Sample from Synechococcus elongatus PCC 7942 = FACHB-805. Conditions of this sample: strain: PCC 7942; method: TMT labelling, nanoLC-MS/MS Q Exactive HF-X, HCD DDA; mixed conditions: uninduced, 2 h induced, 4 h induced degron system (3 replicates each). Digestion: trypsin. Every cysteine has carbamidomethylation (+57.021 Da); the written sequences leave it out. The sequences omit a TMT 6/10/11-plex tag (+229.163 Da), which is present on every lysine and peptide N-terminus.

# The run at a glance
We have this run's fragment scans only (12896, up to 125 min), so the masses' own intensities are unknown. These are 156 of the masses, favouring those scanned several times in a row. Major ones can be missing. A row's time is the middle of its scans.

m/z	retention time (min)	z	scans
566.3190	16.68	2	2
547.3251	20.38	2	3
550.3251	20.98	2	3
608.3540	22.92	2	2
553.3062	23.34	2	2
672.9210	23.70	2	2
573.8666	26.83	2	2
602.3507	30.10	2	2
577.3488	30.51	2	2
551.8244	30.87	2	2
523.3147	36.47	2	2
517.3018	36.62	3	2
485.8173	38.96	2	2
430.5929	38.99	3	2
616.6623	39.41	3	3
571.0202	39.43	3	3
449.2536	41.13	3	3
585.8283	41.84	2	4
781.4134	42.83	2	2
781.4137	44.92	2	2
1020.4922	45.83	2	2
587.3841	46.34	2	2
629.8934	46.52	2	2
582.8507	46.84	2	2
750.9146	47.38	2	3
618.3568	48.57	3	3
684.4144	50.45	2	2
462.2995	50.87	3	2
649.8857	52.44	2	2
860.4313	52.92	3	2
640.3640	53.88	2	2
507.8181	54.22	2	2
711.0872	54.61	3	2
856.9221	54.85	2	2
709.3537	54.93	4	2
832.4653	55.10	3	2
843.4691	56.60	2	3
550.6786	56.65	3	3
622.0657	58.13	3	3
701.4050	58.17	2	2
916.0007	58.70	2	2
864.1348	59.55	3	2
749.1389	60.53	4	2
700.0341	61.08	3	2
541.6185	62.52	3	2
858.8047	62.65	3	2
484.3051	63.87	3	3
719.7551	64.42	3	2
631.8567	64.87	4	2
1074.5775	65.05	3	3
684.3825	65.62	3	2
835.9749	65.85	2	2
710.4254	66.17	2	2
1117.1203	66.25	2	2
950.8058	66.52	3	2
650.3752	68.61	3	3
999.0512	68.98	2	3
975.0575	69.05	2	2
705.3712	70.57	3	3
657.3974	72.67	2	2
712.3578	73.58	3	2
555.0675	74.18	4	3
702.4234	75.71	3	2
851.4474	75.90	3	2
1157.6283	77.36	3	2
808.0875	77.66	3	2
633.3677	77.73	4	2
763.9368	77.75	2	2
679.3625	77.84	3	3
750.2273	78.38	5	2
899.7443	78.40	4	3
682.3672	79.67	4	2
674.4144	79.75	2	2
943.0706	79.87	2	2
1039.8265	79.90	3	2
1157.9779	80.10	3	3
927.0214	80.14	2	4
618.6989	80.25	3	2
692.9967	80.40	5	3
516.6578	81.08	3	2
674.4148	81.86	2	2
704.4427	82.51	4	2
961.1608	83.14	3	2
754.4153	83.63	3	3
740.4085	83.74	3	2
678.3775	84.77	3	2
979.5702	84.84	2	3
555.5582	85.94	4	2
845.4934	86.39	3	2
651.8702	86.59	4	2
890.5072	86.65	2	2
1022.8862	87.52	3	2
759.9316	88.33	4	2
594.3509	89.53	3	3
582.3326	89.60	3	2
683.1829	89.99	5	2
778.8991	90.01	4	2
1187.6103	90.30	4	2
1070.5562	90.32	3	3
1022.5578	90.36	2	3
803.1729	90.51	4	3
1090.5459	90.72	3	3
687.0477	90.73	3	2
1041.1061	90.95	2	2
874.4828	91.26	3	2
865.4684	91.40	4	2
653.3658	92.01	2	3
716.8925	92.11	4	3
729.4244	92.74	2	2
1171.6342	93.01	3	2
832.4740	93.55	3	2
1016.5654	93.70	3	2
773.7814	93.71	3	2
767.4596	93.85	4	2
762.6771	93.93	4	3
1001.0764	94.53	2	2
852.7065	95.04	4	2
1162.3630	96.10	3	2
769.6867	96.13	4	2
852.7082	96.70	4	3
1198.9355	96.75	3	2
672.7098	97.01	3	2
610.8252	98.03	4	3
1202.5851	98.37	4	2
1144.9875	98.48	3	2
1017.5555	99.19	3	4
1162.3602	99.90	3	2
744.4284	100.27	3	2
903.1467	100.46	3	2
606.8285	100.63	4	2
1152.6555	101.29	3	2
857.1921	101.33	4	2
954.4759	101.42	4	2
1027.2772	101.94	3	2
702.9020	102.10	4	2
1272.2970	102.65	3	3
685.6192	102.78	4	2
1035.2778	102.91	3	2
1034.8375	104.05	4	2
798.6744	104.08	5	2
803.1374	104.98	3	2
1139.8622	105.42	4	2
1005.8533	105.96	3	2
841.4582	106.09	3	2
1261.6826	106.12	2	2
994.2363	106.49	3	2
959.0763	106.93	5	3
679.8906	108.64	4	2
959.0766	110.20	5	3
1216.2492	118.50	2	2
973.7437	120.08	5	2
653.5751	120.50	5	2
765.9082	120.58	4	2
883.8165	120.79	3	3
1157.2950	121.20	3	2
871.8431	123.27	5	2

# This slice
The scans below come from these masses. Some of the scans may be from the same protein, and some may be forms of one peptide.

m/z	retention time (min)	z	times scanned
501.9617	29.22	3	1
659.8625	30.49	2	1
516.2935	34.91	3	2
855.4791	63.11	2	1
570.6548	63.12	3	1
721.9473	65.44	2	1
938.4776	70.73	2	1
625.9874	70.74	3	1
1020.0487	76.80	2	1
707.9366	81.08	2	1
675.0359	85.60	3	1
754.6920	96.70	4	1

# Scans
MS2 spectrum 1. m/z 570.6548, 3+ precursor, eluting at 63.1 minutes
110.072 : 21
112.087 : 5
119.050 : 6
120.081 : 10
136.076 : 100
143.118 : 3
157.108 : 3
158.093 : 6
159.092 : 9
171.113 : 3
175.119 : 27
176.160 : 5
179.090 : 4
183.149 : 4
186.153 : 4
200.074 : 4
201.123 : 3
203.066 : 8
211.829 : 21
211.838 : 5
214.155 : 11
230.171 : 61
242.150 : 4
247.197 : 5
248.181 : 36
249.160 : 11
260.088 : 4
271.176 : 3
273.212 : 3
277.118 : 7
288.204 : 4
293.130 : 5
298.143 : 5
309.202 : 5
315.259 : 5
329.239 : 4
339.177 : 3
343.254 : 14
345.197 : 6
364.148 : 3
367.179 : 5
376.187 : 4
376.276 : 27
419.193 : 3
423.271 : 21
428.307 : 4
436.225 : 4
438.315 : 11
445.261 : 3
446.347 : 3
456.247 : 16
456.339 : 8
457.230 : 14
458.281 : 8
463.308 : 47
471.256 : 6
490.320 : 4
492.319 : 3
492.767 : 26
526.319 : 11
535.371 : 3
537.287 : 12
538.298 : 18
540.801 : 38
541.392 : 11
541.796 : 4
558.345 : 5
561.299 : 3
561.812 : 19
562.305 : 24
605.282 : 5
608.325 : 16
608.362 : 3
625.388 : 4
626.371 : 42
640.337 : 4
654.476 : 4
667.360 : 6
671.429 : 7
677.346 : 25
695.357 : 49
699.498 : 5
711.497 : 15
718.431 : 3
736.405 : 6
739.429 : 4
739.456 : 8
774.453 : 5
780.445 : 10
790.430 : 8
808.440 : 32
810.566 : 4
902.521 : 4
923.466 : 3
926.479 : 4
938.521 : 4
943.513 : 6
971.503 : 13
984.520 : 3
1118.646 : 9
First choice: GSYASLYLYSK (almost certain, 99%)
Protein: Modulator of DNA gyrase (Synpcc7942_1289, Q31NQ0)
Peak annotations:
immonium Y: 136.08
whole tag: 230.17
y1: 376.28
y2: 463.31
b3: 537.29
b4: 608.33
y3-H2O: 608.36
y3: 626.37
a5: 667.36
b5-H2O: 677.35
b5: 695.36
y4: 739.46
a6: 780.45
b6-H2O: 790.43
b6: 808.44
y5: 902.52
a7: 943.51
b7: 971.50

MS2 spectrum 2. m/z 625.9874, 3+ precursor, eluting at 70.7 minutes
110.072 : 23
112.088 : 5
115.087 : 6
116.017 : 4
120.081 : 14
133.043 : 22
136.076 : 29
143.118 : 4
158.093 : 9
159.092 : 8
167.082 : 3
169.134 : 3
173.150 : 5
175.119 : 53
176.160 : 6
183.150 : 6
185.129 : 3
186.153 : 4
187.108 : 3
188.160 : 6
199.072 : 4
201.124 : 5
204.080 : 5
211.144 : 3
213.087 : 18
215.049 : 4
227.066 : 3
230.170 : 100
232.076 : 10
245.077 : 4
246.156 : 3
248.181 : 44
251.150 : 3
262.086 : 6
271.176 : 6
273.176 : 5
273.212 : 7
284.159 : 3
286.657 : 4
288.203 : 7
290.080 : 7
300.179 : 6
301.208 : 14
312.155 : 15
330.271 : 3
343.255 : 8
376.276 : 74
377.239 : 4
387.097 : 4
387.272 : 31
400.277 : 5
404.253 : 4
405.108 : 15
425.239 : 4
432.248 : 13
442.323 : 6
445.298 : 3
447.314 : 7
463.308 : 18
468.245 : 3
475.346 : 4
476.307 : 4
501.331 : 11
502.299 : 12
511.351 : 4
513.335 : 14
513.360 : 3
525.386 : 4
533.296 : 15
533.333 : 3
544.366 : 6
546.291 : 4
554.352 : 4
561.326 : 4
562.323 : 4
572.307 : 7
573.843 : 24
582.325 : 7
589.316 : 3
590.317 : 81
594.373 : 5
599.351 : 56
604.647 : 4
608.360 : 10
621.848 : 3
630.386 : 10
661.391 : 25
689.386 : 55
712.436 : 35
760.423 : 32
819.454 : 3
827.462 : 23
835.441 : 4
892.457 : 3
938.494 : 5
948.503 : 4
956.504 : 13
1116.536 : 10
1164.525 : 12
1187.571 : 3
First choice: AMTGVACEDLPDVLR (almost certain, 99%)
Protein: Ferredoxin--nitrite reductase (nirA, P39661)
Peak annotations:
immonium R-NH3: 112.09
immonium C(cam): 133.04
y1-NH3: 158.09
y1: 175.12
int(LP-CO): 183.15
int(AC-CO): 204.08
int(LP): 211.14
int(PD): 213.09
int(ED-H2O): 227.07
whole tag: 230.17
int(AC): 232.08
int(ED): 245.08
int(CE-CO): 262.09
y2-NH3: 271.18
a1: 273.21
y2: 288.20
int(CE): 290.08
y5++: 300.18
b1: 301.21
int(PDV): 312.16
int(CED-H2O): 387.10
y3: 387.27
a2: 404.25
int(CED): 405.11
int(LPDV): 425.24
b2: 432.25
y4: 502.30
b3: 533.30
a4: 562.32
b4-H2O: 572.31
y5-NH3: 582.33
b4: 590.32
y5: 599.35
a5: 661.39
b5: 689.39
y6: 712.44
b6: 760.42
y7: 827.46
y8-H2O: 938.49
y8: 956.50
y9: 1116.54
b9: 1164.53
y10: 1187.57

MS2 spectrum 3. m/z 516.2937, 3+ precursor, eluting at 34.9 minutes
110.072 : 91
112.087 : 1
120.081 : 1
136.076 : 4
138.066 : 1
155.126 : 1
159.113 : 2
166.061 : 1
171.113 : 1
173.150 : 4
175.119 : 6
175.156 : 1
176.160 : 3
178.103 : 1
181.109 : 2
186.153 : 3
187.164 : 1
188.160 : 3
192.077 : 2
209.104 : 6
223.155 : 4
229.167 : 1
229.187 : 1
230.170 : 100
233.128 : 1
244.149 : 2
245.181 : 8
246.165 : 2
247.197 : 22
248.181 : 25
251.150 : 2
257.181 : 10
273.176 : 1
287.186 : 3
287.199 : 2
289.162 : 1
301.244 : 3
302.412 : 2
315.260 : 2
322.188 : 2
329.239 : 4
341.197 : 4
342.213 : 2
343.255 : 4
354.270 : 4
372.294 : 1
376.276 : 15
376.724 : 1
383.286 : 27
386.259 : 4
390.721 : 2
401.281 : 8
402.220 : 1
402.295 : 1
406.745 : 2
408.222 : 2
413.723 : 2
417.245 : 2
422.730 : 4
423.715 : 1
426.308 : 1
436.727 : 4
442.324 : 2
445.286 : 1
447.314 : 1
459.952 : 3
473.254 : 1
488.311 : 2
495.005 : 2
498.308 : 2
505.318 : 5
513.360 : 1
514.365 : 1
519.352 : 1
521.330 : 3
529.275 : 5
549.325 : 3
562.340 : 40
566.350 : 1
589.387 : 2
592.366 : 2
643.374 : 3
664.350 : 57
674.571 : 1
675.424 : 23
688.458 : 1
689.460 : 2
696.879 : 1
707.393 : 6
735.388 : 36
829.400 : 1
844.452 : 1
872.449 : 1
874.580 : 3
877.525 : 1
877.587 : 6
First choice: VGYDAHLGEK (almost certain, 99%)
Protein: Ferredoxin--nitrite reductase (nirA, P39661)
Peak annotations:
immonium H: 110.07
immonium Y: 136.08
int(LG): 171.11
int(AH-CO): 181.11
int(AH): 209.10
int(HL-CO): 223.16
whole tag: 230.17
int(HL): 251.15
a1: 301.24
int(AHL): 322.19
b1: 329.24
y1: 376.28
b2: 386.26
y5++: 406.75
b6++: 436.73
y2: 505.32
a3: 521.33
b3: 549.33
y3: 562.34
b4: 664.35
y4: 675.42
a5: 707.39
b5: 735.39
a6: 844.45
b6: 872.45

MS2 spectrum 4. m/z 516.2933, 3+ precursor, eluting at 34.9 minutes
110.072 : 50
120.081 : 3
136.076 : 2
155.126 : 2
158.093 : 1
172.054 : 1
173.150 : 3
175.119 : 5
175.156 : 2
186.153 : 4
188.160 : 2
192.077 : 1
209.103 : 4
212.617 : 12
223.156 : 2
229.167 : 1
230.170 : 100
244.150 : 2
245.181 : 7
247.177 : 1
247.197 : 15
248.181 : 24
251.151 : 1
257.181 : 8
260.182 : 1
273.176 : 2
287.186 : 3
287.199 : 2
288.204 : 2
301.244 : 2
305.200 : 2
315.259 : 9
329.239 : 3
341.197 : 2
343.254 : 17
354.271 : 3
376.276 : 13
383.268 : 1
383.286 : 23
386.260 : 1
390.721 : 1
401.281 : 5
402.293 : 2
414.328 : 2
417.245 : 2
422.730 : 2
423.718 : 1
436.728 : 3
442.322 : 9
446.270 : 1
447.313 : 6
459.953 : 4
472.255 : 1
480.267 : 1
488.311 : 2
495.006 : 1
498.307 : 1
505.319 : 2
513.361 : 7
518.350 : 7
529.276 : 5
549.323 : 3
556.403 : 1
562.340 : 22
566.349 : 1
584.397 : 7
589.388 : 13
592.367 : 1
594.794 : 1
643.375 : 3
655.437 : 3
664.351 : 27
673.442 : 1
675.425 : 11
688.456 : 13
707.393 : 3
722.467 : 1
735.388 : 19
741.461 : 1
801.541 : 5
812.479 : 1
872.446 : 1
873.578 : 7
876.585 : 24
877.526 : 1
Same precursor as scan 3 and at about the same time. Shared peaks include that scan's b4, b5, b6, b6++, y1, y2, y3 and y4.
First choice: VGYDAHLGEK (almost certain, 99%)
Protein: Ferredoxin--nitrite reductase (nirA, P39661)
Peak annotations:
immonium H: 110.07
immonium Y: 136.08
whole tag: 230.17
a1: 301.24
b1: 329.24
y1: 376.28
b2: 386.26
b6++: 436.73
y2: 505.32
b3: 549.32
y3: 562.34
b4: 664.35
y4: 675.43
a5: 707.39
b5: 735.39
y5: 812.48
b6: 872.45

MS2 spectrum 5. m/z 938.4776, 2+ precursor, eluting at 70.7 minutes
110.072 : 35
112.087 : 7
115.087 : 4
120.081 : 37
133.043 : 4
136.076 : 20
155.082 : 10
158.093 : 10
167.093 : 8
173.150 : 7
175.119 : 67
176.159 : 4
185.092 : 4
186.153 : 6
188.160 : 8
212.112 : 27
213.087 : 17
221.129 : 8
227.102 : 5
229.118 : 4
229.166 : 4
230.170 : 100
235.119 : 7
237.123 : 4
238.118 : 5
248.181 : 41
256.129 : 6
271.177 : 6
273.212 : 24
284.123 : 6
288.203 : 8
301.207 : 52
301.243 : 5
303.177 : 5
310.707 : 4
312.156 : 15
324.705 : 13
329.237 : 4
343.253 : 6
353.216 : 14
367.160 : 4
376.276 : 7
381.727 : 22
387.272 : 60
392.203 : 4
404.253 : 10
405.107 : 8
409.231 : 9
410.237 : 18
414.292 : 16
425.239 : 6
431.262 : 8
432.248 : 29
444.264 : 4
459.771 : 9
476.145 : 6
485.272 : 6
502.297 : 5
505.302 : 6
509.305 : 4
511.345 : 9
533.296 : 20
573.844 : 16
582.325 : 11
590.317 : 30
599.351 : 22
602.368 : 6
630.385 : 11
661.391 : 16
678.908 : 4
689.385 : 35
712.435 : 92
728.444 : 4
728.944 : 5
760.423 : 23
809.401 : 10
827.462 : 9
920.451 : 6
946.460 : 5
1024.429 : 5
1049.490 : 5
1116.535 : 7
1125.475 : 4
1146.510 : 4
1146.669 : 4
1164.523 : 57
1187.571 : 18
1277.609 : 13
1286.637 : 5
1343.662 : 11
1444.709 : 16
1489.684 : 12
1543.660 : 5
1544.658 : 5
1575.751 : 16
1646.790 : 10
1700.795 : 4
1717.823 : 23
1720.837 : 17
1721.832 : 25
Same neutral mass as scan 2, in a different charge state and at about the same time. Shared peaks include that scan's y2, y3, y4, y5, y6, y7, y9 and y10.
First choice: AMTGVACEDLPDVLR (almost certain, 99%)
Protein: Ferredoxin--nitrite reductase (nirA, P39661)
Peak annotations:
immonium R-NH3: 112.09
immonium C(cam): 133.04
y1-NH3: 158.09
y1: 175.12
int(PD-CO): 185.09
int(PD): 213.09
int(DL): 229.12
whole tag: 230.17
y2-NH3: 271.18
a1: 273.21
y2: 288.20
b1: 301.21
int(PDV): 312.16
y3: 387.27
a2: 404.25
int(CED): 405.11
int(LPDV): 425.24
b2: 432.25
int(ACED): 476.15
y4-NH3: 485.27
y4: 502.30
a3: 505.30
b3: 533.30
y5-NH3: 582.33
b4: 590.32
y5: 599.35
a5: 661.39
b5: 689.39
y6: 712.44
b6: 760.42
y7: 827.46
b7: 920.45
b8: 1049.49
y9: 1116.54
b9-H2O: 1146.51
b9: 1164.52
y10: 1187.57
b10: 1277.61
y11: 1286.64
y12: 1343.66
y13: 1444.71
b12: 1489.68
y14: 1575.75

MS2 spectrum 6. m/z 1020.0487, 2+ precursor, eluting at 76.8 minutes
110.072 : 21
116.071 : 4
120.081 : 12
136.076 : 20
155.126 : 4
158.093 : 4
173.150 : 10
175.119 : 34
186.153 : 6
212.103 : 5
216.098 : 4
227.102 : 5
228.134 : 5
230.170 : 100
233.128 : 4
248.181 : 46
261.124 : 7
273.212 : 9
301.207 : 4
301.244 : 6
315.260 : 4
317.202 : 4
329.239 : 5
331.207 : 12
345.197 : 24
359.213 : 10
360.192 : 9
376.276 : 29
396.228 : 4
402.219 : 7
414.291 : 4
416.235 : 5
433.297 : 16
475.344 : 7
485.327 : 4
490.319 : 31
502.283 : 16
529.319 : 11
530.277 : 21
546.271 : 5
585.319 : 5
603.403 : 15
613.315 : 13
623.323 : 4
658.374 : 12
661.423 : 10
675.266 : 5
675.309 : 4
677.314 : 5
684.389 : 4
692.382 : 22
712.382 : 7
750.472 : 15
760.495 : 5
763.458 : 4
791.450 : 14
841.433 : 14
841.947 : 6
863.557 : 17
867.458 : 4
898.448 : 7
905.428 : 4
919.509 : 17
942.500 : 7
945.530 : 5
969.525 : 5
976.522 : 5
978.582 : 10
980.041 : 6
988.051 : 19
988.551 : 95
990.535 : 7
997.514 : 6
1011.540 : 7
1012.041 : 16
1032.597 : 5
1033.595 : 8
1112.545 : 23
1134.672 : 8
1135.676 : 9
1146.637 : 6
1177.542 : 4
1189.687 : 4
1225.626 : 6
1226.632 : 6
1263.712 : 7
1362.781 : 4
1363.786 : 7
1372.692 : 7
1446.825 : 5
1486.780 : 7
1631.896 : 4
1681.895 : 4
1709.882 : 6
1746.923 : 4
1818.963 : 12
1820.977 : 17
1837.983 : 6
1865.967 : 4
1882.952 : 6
First choice: DGQM[Oxidation]VEGVDIFLGGK (almost certain, 99%)
Protein: Ferredoxin--nitrite reductase (nirA, P39661)
Peak annotations:
immonium F: 120.08
int(LGG): 228.13
whole tag: 230.17
a1: 317.20
b1: 345.20
y1: 376.28
b2: 402.22
y2: 433.30
y3: 490.32
a3: 502.28
b3: 530.28
y4: 603.40
b4-CH4SO: 613.32
b4: 677.31
b5-CH4SO: 712.38
y5: 750.47
y6: 863.56
b7-CH4SO: 898.45
b6: 905.43
y7: 978.58
prec-CH4SO++: 988.05
b8-CH4SO: 997.51
prec-NH3++: 1011.54
prec-NH3++ 13C: 1012.04
b9-CH4SO: 1112.55
y9: 1134.67
y9 13C: 1135.68
b10-CH4SO: 1225.63
b10-CH4SO 13C: 1226.63
y10: 1263.71
y11: 1362.78
y11 13C: 1363.79
b11-CH4SO: 1372.69

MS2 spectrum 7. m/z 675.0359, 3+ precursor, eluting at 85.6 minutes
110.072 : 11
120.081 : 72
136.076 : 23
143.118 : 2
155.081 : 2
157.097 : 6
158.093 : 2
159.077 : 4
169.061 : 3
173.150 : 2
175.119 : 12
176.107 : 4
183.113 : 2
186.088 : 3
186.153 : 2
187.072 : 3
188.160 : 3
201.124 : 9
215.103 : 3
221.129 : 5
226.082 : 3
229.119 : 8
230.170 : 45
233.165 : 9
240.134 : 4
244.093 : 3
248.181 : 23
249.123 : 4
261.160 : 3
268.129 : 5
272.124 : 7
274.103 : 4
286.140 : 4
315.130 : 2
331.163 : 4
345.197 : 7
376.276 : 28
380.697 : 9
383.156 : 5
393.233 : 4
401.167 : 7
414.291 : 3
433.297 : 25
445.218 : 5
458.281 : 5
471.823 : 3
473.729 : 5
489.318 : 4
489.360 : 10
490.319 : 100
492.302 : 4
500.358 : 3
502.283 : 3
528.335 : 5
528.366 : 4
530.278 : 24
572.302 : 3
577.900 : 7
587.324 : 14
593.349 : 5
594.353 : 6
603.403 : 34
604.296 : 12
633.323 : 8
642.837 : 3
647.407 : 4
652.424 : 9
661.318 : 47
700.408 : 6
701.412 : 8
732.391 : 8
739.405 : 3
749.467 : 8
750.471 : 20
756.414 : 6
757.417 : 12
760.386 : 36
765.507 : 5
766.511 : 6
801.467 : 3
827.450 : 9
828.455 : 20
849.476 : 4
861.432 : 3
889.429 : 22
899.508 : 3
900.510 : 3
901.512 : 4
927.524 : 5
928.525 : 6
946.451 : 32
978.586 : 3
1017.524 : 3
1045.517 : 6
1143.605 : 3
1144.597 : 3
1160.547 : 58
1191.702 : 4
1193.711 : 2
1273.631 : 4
Against scan 6, the neutral mass is about 16.00 Da lighter. Recurring here: that scan's b1, b3, y1, y2, y3, y4, y5 and y7. Moved by the same mass: that scan's b4 to 661.32, b6 to 889.43.
First choice: DGQMVEGVDIFLGGK (almost certain, 99%)
Protein: Ferredoxin--nitrite reductase (nirA, P39661)
Peak annotations:
immonium F: 120.08
int(GV): 157.10
int(GQ-CO): 158.09
int(EG-CO): 159.08
int(EG-H2O): 169.06
int(GQ): 186.09
int(EG): 187.07
int(VE-CO): 201.12
int(VD): 215.10
int(VE): 229.12
whole tag: 230.17
int(IF-CO): 233.17
int(IF): 261.16
int(VEG-H2O): 268.13
int(GVD): 272.12
int(VEG): 286.14
b1: 345.20
y1: 376.28
int(EGVD): 401.17
y2: 433.30
y3: 490.32
a3: 502.28
b3: 530.28
y4: 603.40
a4: 633.32
b4: 661.32
a5: 732.39
y5: 750.47
b5: 760.39
a6: 861.43
b6: 889.43
b7: 946.45
y7: 978.59
a8: 1017.52
b8: 1045.52
b9: 1160.55
b10: 1273.63
Further peaks fit a co-eluting peptide: DIEIQANEILYIK [z=3] - b2 458.28, y2 489.36, b3 587.32, y3 652.42, b4 700.41, y4 765.51, b6 899.51

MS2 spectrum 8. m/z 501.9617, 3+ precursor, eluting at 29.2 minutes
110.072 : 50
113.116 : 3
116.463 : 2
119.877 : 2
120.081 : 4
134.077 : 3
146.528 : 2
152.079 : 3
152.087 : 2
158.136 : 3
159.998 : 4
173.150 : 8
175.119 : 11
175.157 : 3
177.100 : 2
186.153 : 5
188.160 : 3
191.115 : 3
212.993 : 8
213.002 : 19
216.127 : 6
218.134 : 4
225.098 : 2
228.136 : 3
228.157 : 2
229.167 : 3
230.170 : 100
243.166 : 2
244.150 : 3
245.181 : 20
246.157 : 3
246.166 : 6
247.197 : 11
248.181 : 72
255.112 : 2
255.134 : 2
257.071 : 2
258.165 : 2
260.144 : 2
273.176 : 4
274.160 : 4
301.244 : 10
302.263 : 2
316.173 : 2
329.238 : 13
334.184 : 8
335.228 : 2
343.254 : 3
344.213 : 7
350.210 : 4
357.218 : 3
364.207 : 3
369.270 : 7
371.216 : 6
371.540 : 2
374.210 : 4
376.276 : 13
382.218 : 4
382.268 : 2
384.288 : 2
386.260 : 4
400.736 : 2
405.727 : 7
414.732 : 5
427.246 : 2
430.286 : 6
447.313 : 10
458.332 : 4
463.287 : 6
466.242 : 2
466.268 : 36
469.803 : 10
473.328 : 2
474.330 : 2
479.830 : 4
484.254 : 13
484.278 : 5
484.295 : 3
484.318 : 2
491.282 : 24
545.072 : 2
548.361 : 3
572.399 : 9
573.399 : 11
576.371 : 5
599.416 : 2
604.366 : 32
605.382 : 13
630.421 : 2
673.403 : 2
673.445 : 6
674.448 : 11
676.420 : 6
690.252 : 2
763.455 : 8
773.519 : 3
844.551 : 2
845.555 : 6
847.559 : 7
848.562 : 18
First choice: NFLHSAGTAK (almost certain, 99%)
Protein: Modulator of DNA gyrase (Synpcc7942_1289, Q31NQ0)
Peak annotations:
immonium H: 110.07
immonium F: 120.08
whole tag: 230.17
b1: 344.21
b4++: 371.22
y1: 376.28
b5-H2O++: 405.73
b5++: 414.73
y2-NH3: 430.29
y2: 447.31
a2: 463.29
b2: 491.28
y3: 548.36
a3: 576.37
b3: 604.37
y4: 605.38
y5: 676.42
y6: 763.46

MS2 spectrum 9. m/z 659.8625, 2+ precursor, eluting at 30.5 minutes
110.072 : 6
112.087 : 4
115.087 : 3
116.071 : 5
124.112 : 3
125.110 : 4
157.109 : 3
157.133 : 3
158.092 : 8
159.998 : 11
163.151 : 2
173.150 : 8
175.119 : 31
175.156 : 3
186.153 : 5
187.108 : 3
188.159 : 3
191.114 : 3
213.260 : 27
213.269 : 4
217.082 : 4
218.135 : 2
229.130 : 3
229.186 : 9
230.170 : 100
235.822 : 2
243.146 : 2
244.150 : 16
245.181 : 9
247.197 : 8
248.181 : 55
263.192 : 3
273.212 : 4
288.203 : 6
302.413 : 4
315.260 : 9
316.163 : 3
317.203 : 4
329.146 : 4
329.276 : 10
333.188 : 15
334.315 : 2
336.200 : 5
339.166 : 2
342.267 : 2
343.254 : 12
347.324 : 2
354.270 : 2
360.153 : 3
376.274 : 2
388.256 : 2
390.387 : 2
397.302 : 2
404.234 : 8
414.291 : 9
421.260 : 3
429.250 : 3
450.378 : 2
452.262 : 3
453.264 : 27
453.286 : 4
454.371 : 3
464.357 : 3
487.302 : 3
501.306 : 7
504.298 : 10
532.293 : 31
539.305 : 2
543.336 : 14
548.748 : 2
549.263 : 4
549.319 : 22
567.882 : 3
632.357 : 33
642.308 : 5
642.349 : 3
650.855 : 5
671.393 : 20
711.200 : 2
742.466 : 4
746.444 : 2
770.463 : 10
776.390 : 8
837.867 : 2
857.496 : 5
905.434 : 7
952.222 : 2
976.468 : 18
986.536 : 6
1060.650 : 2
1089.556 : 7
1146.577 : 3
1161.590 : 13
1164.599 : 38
First choice: LAEQVSESAR (almost certain, 99%)
Protein: Modulator of DNA gyrase (Synpcc7942_1289, Q31NQ0)
Peak annotations:
immonium R-NH3: 112.09
y1-H2O: 157.11
y1-NH3: 158.09
y1: 175.12
y2-NH3: 229.13
whole tag: 230.17
a1: 315.26
y3-NH3: 316.16
int(AEQ): 329.15
y3: 333.19
b1: 343.25
b2: 414.29
b3: 543.34
y5: 549.26
prec-H2O++: 650.86
b4: 671.39
a5: 742.47
b5: 770.46
y7: 776.39
b6: 857.50
y8: 905.43
y9: 976.47
b7: 986.54

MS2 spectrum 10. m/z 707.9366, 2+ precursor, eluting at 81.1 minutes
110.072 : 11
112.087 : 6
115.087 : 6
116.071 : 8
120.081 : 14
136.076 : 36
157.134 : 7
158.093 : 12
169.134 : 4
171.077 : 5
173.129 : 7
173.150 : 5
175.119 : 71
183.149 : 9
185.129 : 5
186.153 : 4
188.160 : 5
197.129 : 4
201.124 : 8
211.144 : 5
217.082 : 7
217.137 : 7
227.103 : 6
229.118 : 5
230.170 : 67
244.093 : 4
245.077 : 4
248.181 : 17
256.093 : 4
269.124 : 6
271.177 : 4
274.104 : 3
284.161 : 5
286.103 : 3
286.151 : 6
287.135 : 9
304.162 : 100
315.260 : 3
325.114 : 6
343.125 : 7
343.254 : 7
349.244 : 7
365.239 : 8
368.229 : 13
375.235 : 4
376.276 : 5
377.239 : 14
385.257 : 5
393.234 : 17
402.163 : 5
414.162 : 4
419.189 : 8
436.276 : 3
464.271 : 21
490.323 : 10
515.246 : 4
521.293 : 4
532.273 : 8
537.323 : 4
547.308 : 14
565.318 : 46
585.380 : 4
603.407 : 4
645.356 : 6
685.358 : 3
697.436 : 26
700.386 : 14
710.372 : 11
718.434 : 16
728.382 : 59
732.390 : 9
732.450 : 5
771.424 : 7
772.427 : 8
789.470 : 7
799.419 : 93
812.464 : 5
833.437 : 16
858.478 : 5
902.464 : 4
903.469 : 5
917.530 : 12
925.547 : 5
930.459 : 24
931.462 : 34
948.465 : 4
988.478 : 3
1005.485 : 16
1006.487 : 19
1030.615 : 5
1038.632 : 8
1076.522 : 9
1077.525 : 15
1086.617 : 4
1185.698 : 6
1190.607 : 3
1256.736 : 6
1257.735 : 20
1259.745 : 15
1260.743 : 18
First choice: FLIDAQLPIR (almost certain, 99%)
Protein: DUF5615 domain-containing protein (Synpcc7942_0532, Q31QV5)
Peak annotations:
immonium R-NH3: 112.09
immonium F: 120.08
y1-NH3: 158.09
y1: 175.12
whole tag: 230.17
y2-NH3: 271.18
a1: 349.24
y3-NH3: 368.23
b1: 377.24
y3: 385.26
b2: 490.32
b3: 603.41
y6: 697.44
b4: 718.43
b5: 789.47
y7: 812.46
b6: 917.53
y8: 925.55
b7: 1030.62
y9: 1038.63
Further peaks fit a co-eluting peptide: YATYAMLAGDTSILDER [z=3] - y2 304.16, y3 419.19, b2 464.27, y4 532.27, b3 565.32, y5 645.36, b4 728.38, y6 732.39, b5 799.42, y7 833.44, b6 930.46, y8 948.47, y9 1005.49, y10 1076.52

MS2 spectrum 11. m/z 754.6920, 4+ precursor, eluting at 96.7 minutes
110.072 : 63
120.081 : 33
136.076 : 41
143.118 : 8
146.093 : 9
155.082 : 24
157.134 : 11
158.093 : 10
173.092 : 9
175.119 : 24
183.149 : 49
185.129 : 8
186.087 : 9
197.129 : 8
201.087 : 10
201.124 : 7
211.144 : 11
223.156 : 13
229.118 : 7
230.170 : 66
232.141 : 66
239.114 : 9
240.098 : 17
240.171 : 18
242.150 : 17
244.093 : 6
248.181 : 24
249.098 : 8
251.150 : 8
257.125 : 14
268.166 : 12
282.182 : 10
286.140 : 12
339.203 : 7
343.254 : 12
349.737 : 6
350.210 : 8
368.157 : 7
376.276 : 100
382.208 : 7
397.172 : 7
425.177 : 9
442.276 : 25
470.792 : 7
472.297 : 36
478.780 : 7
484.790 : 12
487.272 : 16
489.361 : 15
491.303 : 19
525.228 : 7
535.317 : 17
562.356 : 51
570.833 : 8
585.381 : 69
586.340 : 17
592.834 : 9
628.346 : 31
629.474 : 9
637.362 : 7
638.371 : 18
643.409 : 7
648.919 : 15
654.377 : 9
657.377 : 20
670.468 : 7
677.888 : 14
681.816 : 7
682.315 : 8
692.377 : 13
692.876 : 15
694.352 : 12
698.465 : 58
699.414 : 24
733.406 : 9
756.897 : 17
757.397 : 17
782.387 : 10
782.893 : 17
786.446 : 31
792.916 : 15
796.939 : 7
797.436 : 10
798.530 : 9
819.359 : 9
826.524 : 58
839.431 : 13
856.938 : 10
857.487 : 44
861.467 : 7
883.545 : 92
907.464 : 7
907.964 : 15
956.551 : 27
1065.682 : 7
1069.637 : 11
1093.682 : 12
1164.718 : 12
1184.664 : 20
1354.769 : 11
First choice: LELLQGPIALQQQGIDIVASHWK (almost certain, 99%)
Protein: Pyridine nucleotide-disulphide oxidoreductase dimerisation domain-containing protein (Synpcc7942_0895, Q31PU4)
Peak annotations:
immonium H: 110.07
int(GP): 155.08
int(IA-CO): 157.13
int(QG-CO): 158.09
int(PI-CO): 183.15
int(IA): 185.13
int(QG): 186.09
int(ID-CO): 201.12
int(PI): 211.14
int(ID): 229.12
whole tag: 230.17
int(LQ): 242.15
int(QQ): 257.13
int(GPI): 268.17
int(PIA): 282.18
int(GID): 286.14
int(GPIA): 339.20
b1: 343.25
y3++: 350.21
y1: 376.28
b2: 472.30
y6++: 478.78
y7++: 535.32
y2: 562.36
b3: 585.38
y8++: 592.83
a4: 670.47
y10++: 677.89
b4: 698.47
y3: 699.41
y11-NH3++: 733.41
y4: 786.45
y12-H2O++: 796.94
y12-NH3++: 797.44
a5: 798.53
b5: 826.52
y5: 857.49
y13-NH3++: 861.47
b6: 883.55
y6: 956.55
a8: 1065.68
y7: 1069.64
b8: 1093.68
b9: 1164.72
y8: 1184.66
y10: 1354.77

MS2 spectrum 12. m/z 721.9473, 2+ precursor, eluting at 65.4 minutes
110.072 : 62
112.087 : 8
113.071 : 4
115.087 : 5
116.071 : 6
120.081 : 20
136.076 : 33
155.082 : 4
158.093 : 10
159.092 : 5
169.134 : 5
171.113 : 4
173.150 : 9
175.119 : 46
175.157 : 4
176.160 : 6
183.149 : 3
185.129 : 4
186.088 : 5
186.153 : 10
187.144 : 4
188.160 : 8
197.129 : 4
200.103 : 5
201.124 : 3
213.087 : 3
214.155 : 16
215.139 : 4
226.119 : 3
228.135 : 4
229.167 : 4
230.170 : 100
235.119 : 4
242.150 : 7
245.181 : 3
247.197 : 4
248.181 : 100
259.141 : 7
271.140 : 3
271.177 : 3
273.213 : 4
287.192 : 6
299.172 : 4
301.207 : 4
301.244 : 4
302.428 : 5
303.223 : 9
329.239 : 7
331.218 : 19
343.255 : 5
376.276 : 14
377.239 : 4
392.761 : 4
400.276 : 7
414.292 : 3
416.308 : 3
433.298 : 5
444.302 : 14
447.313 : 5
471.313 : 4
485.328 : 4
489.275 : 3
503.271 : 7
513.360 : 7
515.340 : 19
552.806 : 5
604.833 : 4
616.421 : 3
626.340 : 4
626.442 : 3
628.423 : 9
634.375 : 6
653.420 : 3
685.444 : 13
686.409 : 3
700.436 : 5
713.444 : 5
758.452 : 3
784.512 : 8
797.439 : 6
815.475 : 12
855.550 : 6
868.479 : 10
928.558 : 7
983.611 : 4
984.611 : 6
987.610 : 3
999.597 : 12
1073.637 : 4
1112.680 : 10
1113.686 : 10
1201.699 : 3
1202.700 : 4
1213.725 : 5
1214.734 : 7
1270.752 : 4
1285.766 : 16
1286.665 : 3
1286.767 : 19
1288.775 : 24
First choice: TIAIGVAQALTR (almost certain, 99%)
Protein: Pyridine nucleotide-disulphide oxidoreductase dimerisation domain-containing protein (Synpcc7942_0895, Q31PU4)
Peak annotations:
immonium R-NH3: 112.09
y1-NH3: 158.09
y1: 175.12
int(GVA): 228.14
whole tag: 230.17
int(AIG): 242.15
y2-NH3: 259.14
int(AQA): 271.14
int(VAQ): 299.17
a1: 303.22
b1: 331.22
a2: 416.31
b2: 444.30
b3: 515.34
b4: 628.42
b5: 685.44
y7: 758.45
b6: 784.51
y8: 815.48
b7: 855.55
y9: 928.56
b8: 983.61
y10: 999.60
y11: 1112.68
y11 13C: 1113.69

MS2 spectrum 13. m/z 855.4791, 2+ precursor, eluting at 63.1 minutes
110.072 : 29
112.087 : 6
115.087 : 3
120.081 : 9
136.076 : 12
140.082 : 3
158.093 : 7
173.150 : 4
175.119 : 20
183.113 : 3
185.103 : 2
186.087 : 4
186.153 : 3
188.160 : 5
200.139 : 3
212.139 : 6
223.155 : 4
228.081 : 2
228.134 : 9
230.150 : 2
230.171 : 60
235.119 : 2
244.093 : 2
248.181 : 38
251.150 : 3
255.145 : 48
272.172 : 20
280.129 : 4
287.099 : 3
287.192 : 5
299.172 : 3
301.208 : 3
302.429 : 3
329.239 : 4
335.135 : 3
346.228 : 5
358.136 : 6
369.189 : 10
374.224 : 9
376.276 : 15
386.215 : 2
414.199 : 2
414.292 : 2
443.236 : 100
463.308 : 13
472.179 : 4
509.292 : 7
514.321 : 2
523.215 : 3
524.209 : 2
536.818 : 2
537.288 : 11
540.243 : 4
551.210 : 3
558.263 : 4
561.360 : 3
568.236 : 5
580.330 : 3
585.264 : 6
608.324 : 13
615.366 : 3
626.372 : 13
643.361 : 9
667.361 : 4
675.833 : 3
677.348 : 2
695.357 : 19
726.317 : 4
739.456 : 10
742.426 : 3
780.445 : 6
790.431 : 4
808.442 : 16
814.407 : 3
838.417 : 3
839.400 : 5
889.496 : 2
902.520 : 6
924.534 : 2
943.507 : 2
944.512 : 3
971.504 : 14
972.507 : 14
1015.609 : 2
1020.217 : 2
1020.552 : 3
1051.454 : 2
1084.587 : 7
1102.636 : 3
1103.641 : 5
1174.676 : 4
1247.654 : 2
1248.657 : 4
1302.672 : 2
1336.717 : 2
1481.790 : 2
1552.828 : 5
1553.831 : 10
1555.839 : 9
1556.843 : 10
The same neutral mass as scan 1, at another charge and at about the same time. The peaks in common include scan 1's b5, b6, b7, y1, y2, y3, y4 and y5.
First choice: GSYASLYLYSK (almost certain, 99%)
Protein: Modulator of DNA gyrase (Synpcc7942_1289, Q31NQ0)
Peak annotations:
immonium Y: 136.08
whole tag: 230.17
b1: 287.19
a2: 346.23
b2: 374.22
y1: 376.28
y2: 463.31
a3: 509.29
b3: 537.29
a4: 580.33
b4: 608.32
y3: 626.37
a5: 667.36
b5-H2O: 677.35
b5: 695.36
y4: 739.46
a6: 780.45
b6-H2O: 790.43
b6: 808.44
y5: 902.52
a7: 943.51
b7: 971.50
b7 13C: 972.51
y6: 1015.61
b8: 1084.59
y7: 1102.64
b9: 1247.65

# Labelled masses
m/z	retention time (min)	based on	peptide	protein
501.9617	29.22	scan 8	NFLHSAGTAK	Modulator of DNA gyrase (Q31NQ0)
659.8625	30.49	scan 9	LAEQVSESAR	Modulator of DNA gyrase (Q31NQ0)
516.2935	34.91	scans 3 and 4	VGYDAHLGEK	nirA
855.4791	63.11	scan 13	GSYASLYLYSK	Modulator of DNA gyrase (Q31NQ0)
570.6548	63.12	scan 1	GSYASLYLYSK	Modulator of DNA gyrase (Q31NQ0)
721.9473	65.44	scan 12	TIAIGVAQALTR	Pyridine nucleotide-disulphide oxidoreductase dimerisation domain-containing protein (Q31PU4)
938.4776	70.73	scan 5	AMTGVACEDLPDVLR	nirA
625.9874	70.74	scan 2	AMTGVACEDLPDVLR	nirA
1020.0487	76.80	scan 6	DGQM[Oxidation]VEGVDIFLGGK	nirA
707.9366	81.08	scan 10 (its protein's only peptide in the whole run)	FLIDAQLPIR	DUF5615 domain-containing protein (Q31QV5) (rests on one peptide)
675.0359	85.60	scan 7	DGQMVEGVDIFLGGK	nirA
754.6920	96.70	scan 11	LELLQGPIALQQQGIDIVASHWK	Pyridine nucleotide-disulphide oxidoreductase dimerisation domain-containing protein (Q31PU4)

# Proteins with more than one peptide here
- Scans 1, 8, 9 and 13: 3 peptides of Modulator of DNA gyrase (Synpcc7942_1289, Q31NQ0). These scans cover residues 8-17, 171-181 and 314-323 of its 446 residues.
- Scans 2, 3, 4, 5, 6 and 7: 3 peptides of Ferredoxin--nitrite reductase (nirA, P39661). These scans cover residues 459-498 of its 512 residues.
- Scans 11 and 12: 2 peptides of Pyridine nucleotide-disulphide oxidoreductase dimerisation domain-containing protein (Synpcc7942_0895, Q31PU4). These scans cover residues 72-94 and 147-158 of its 390 residues.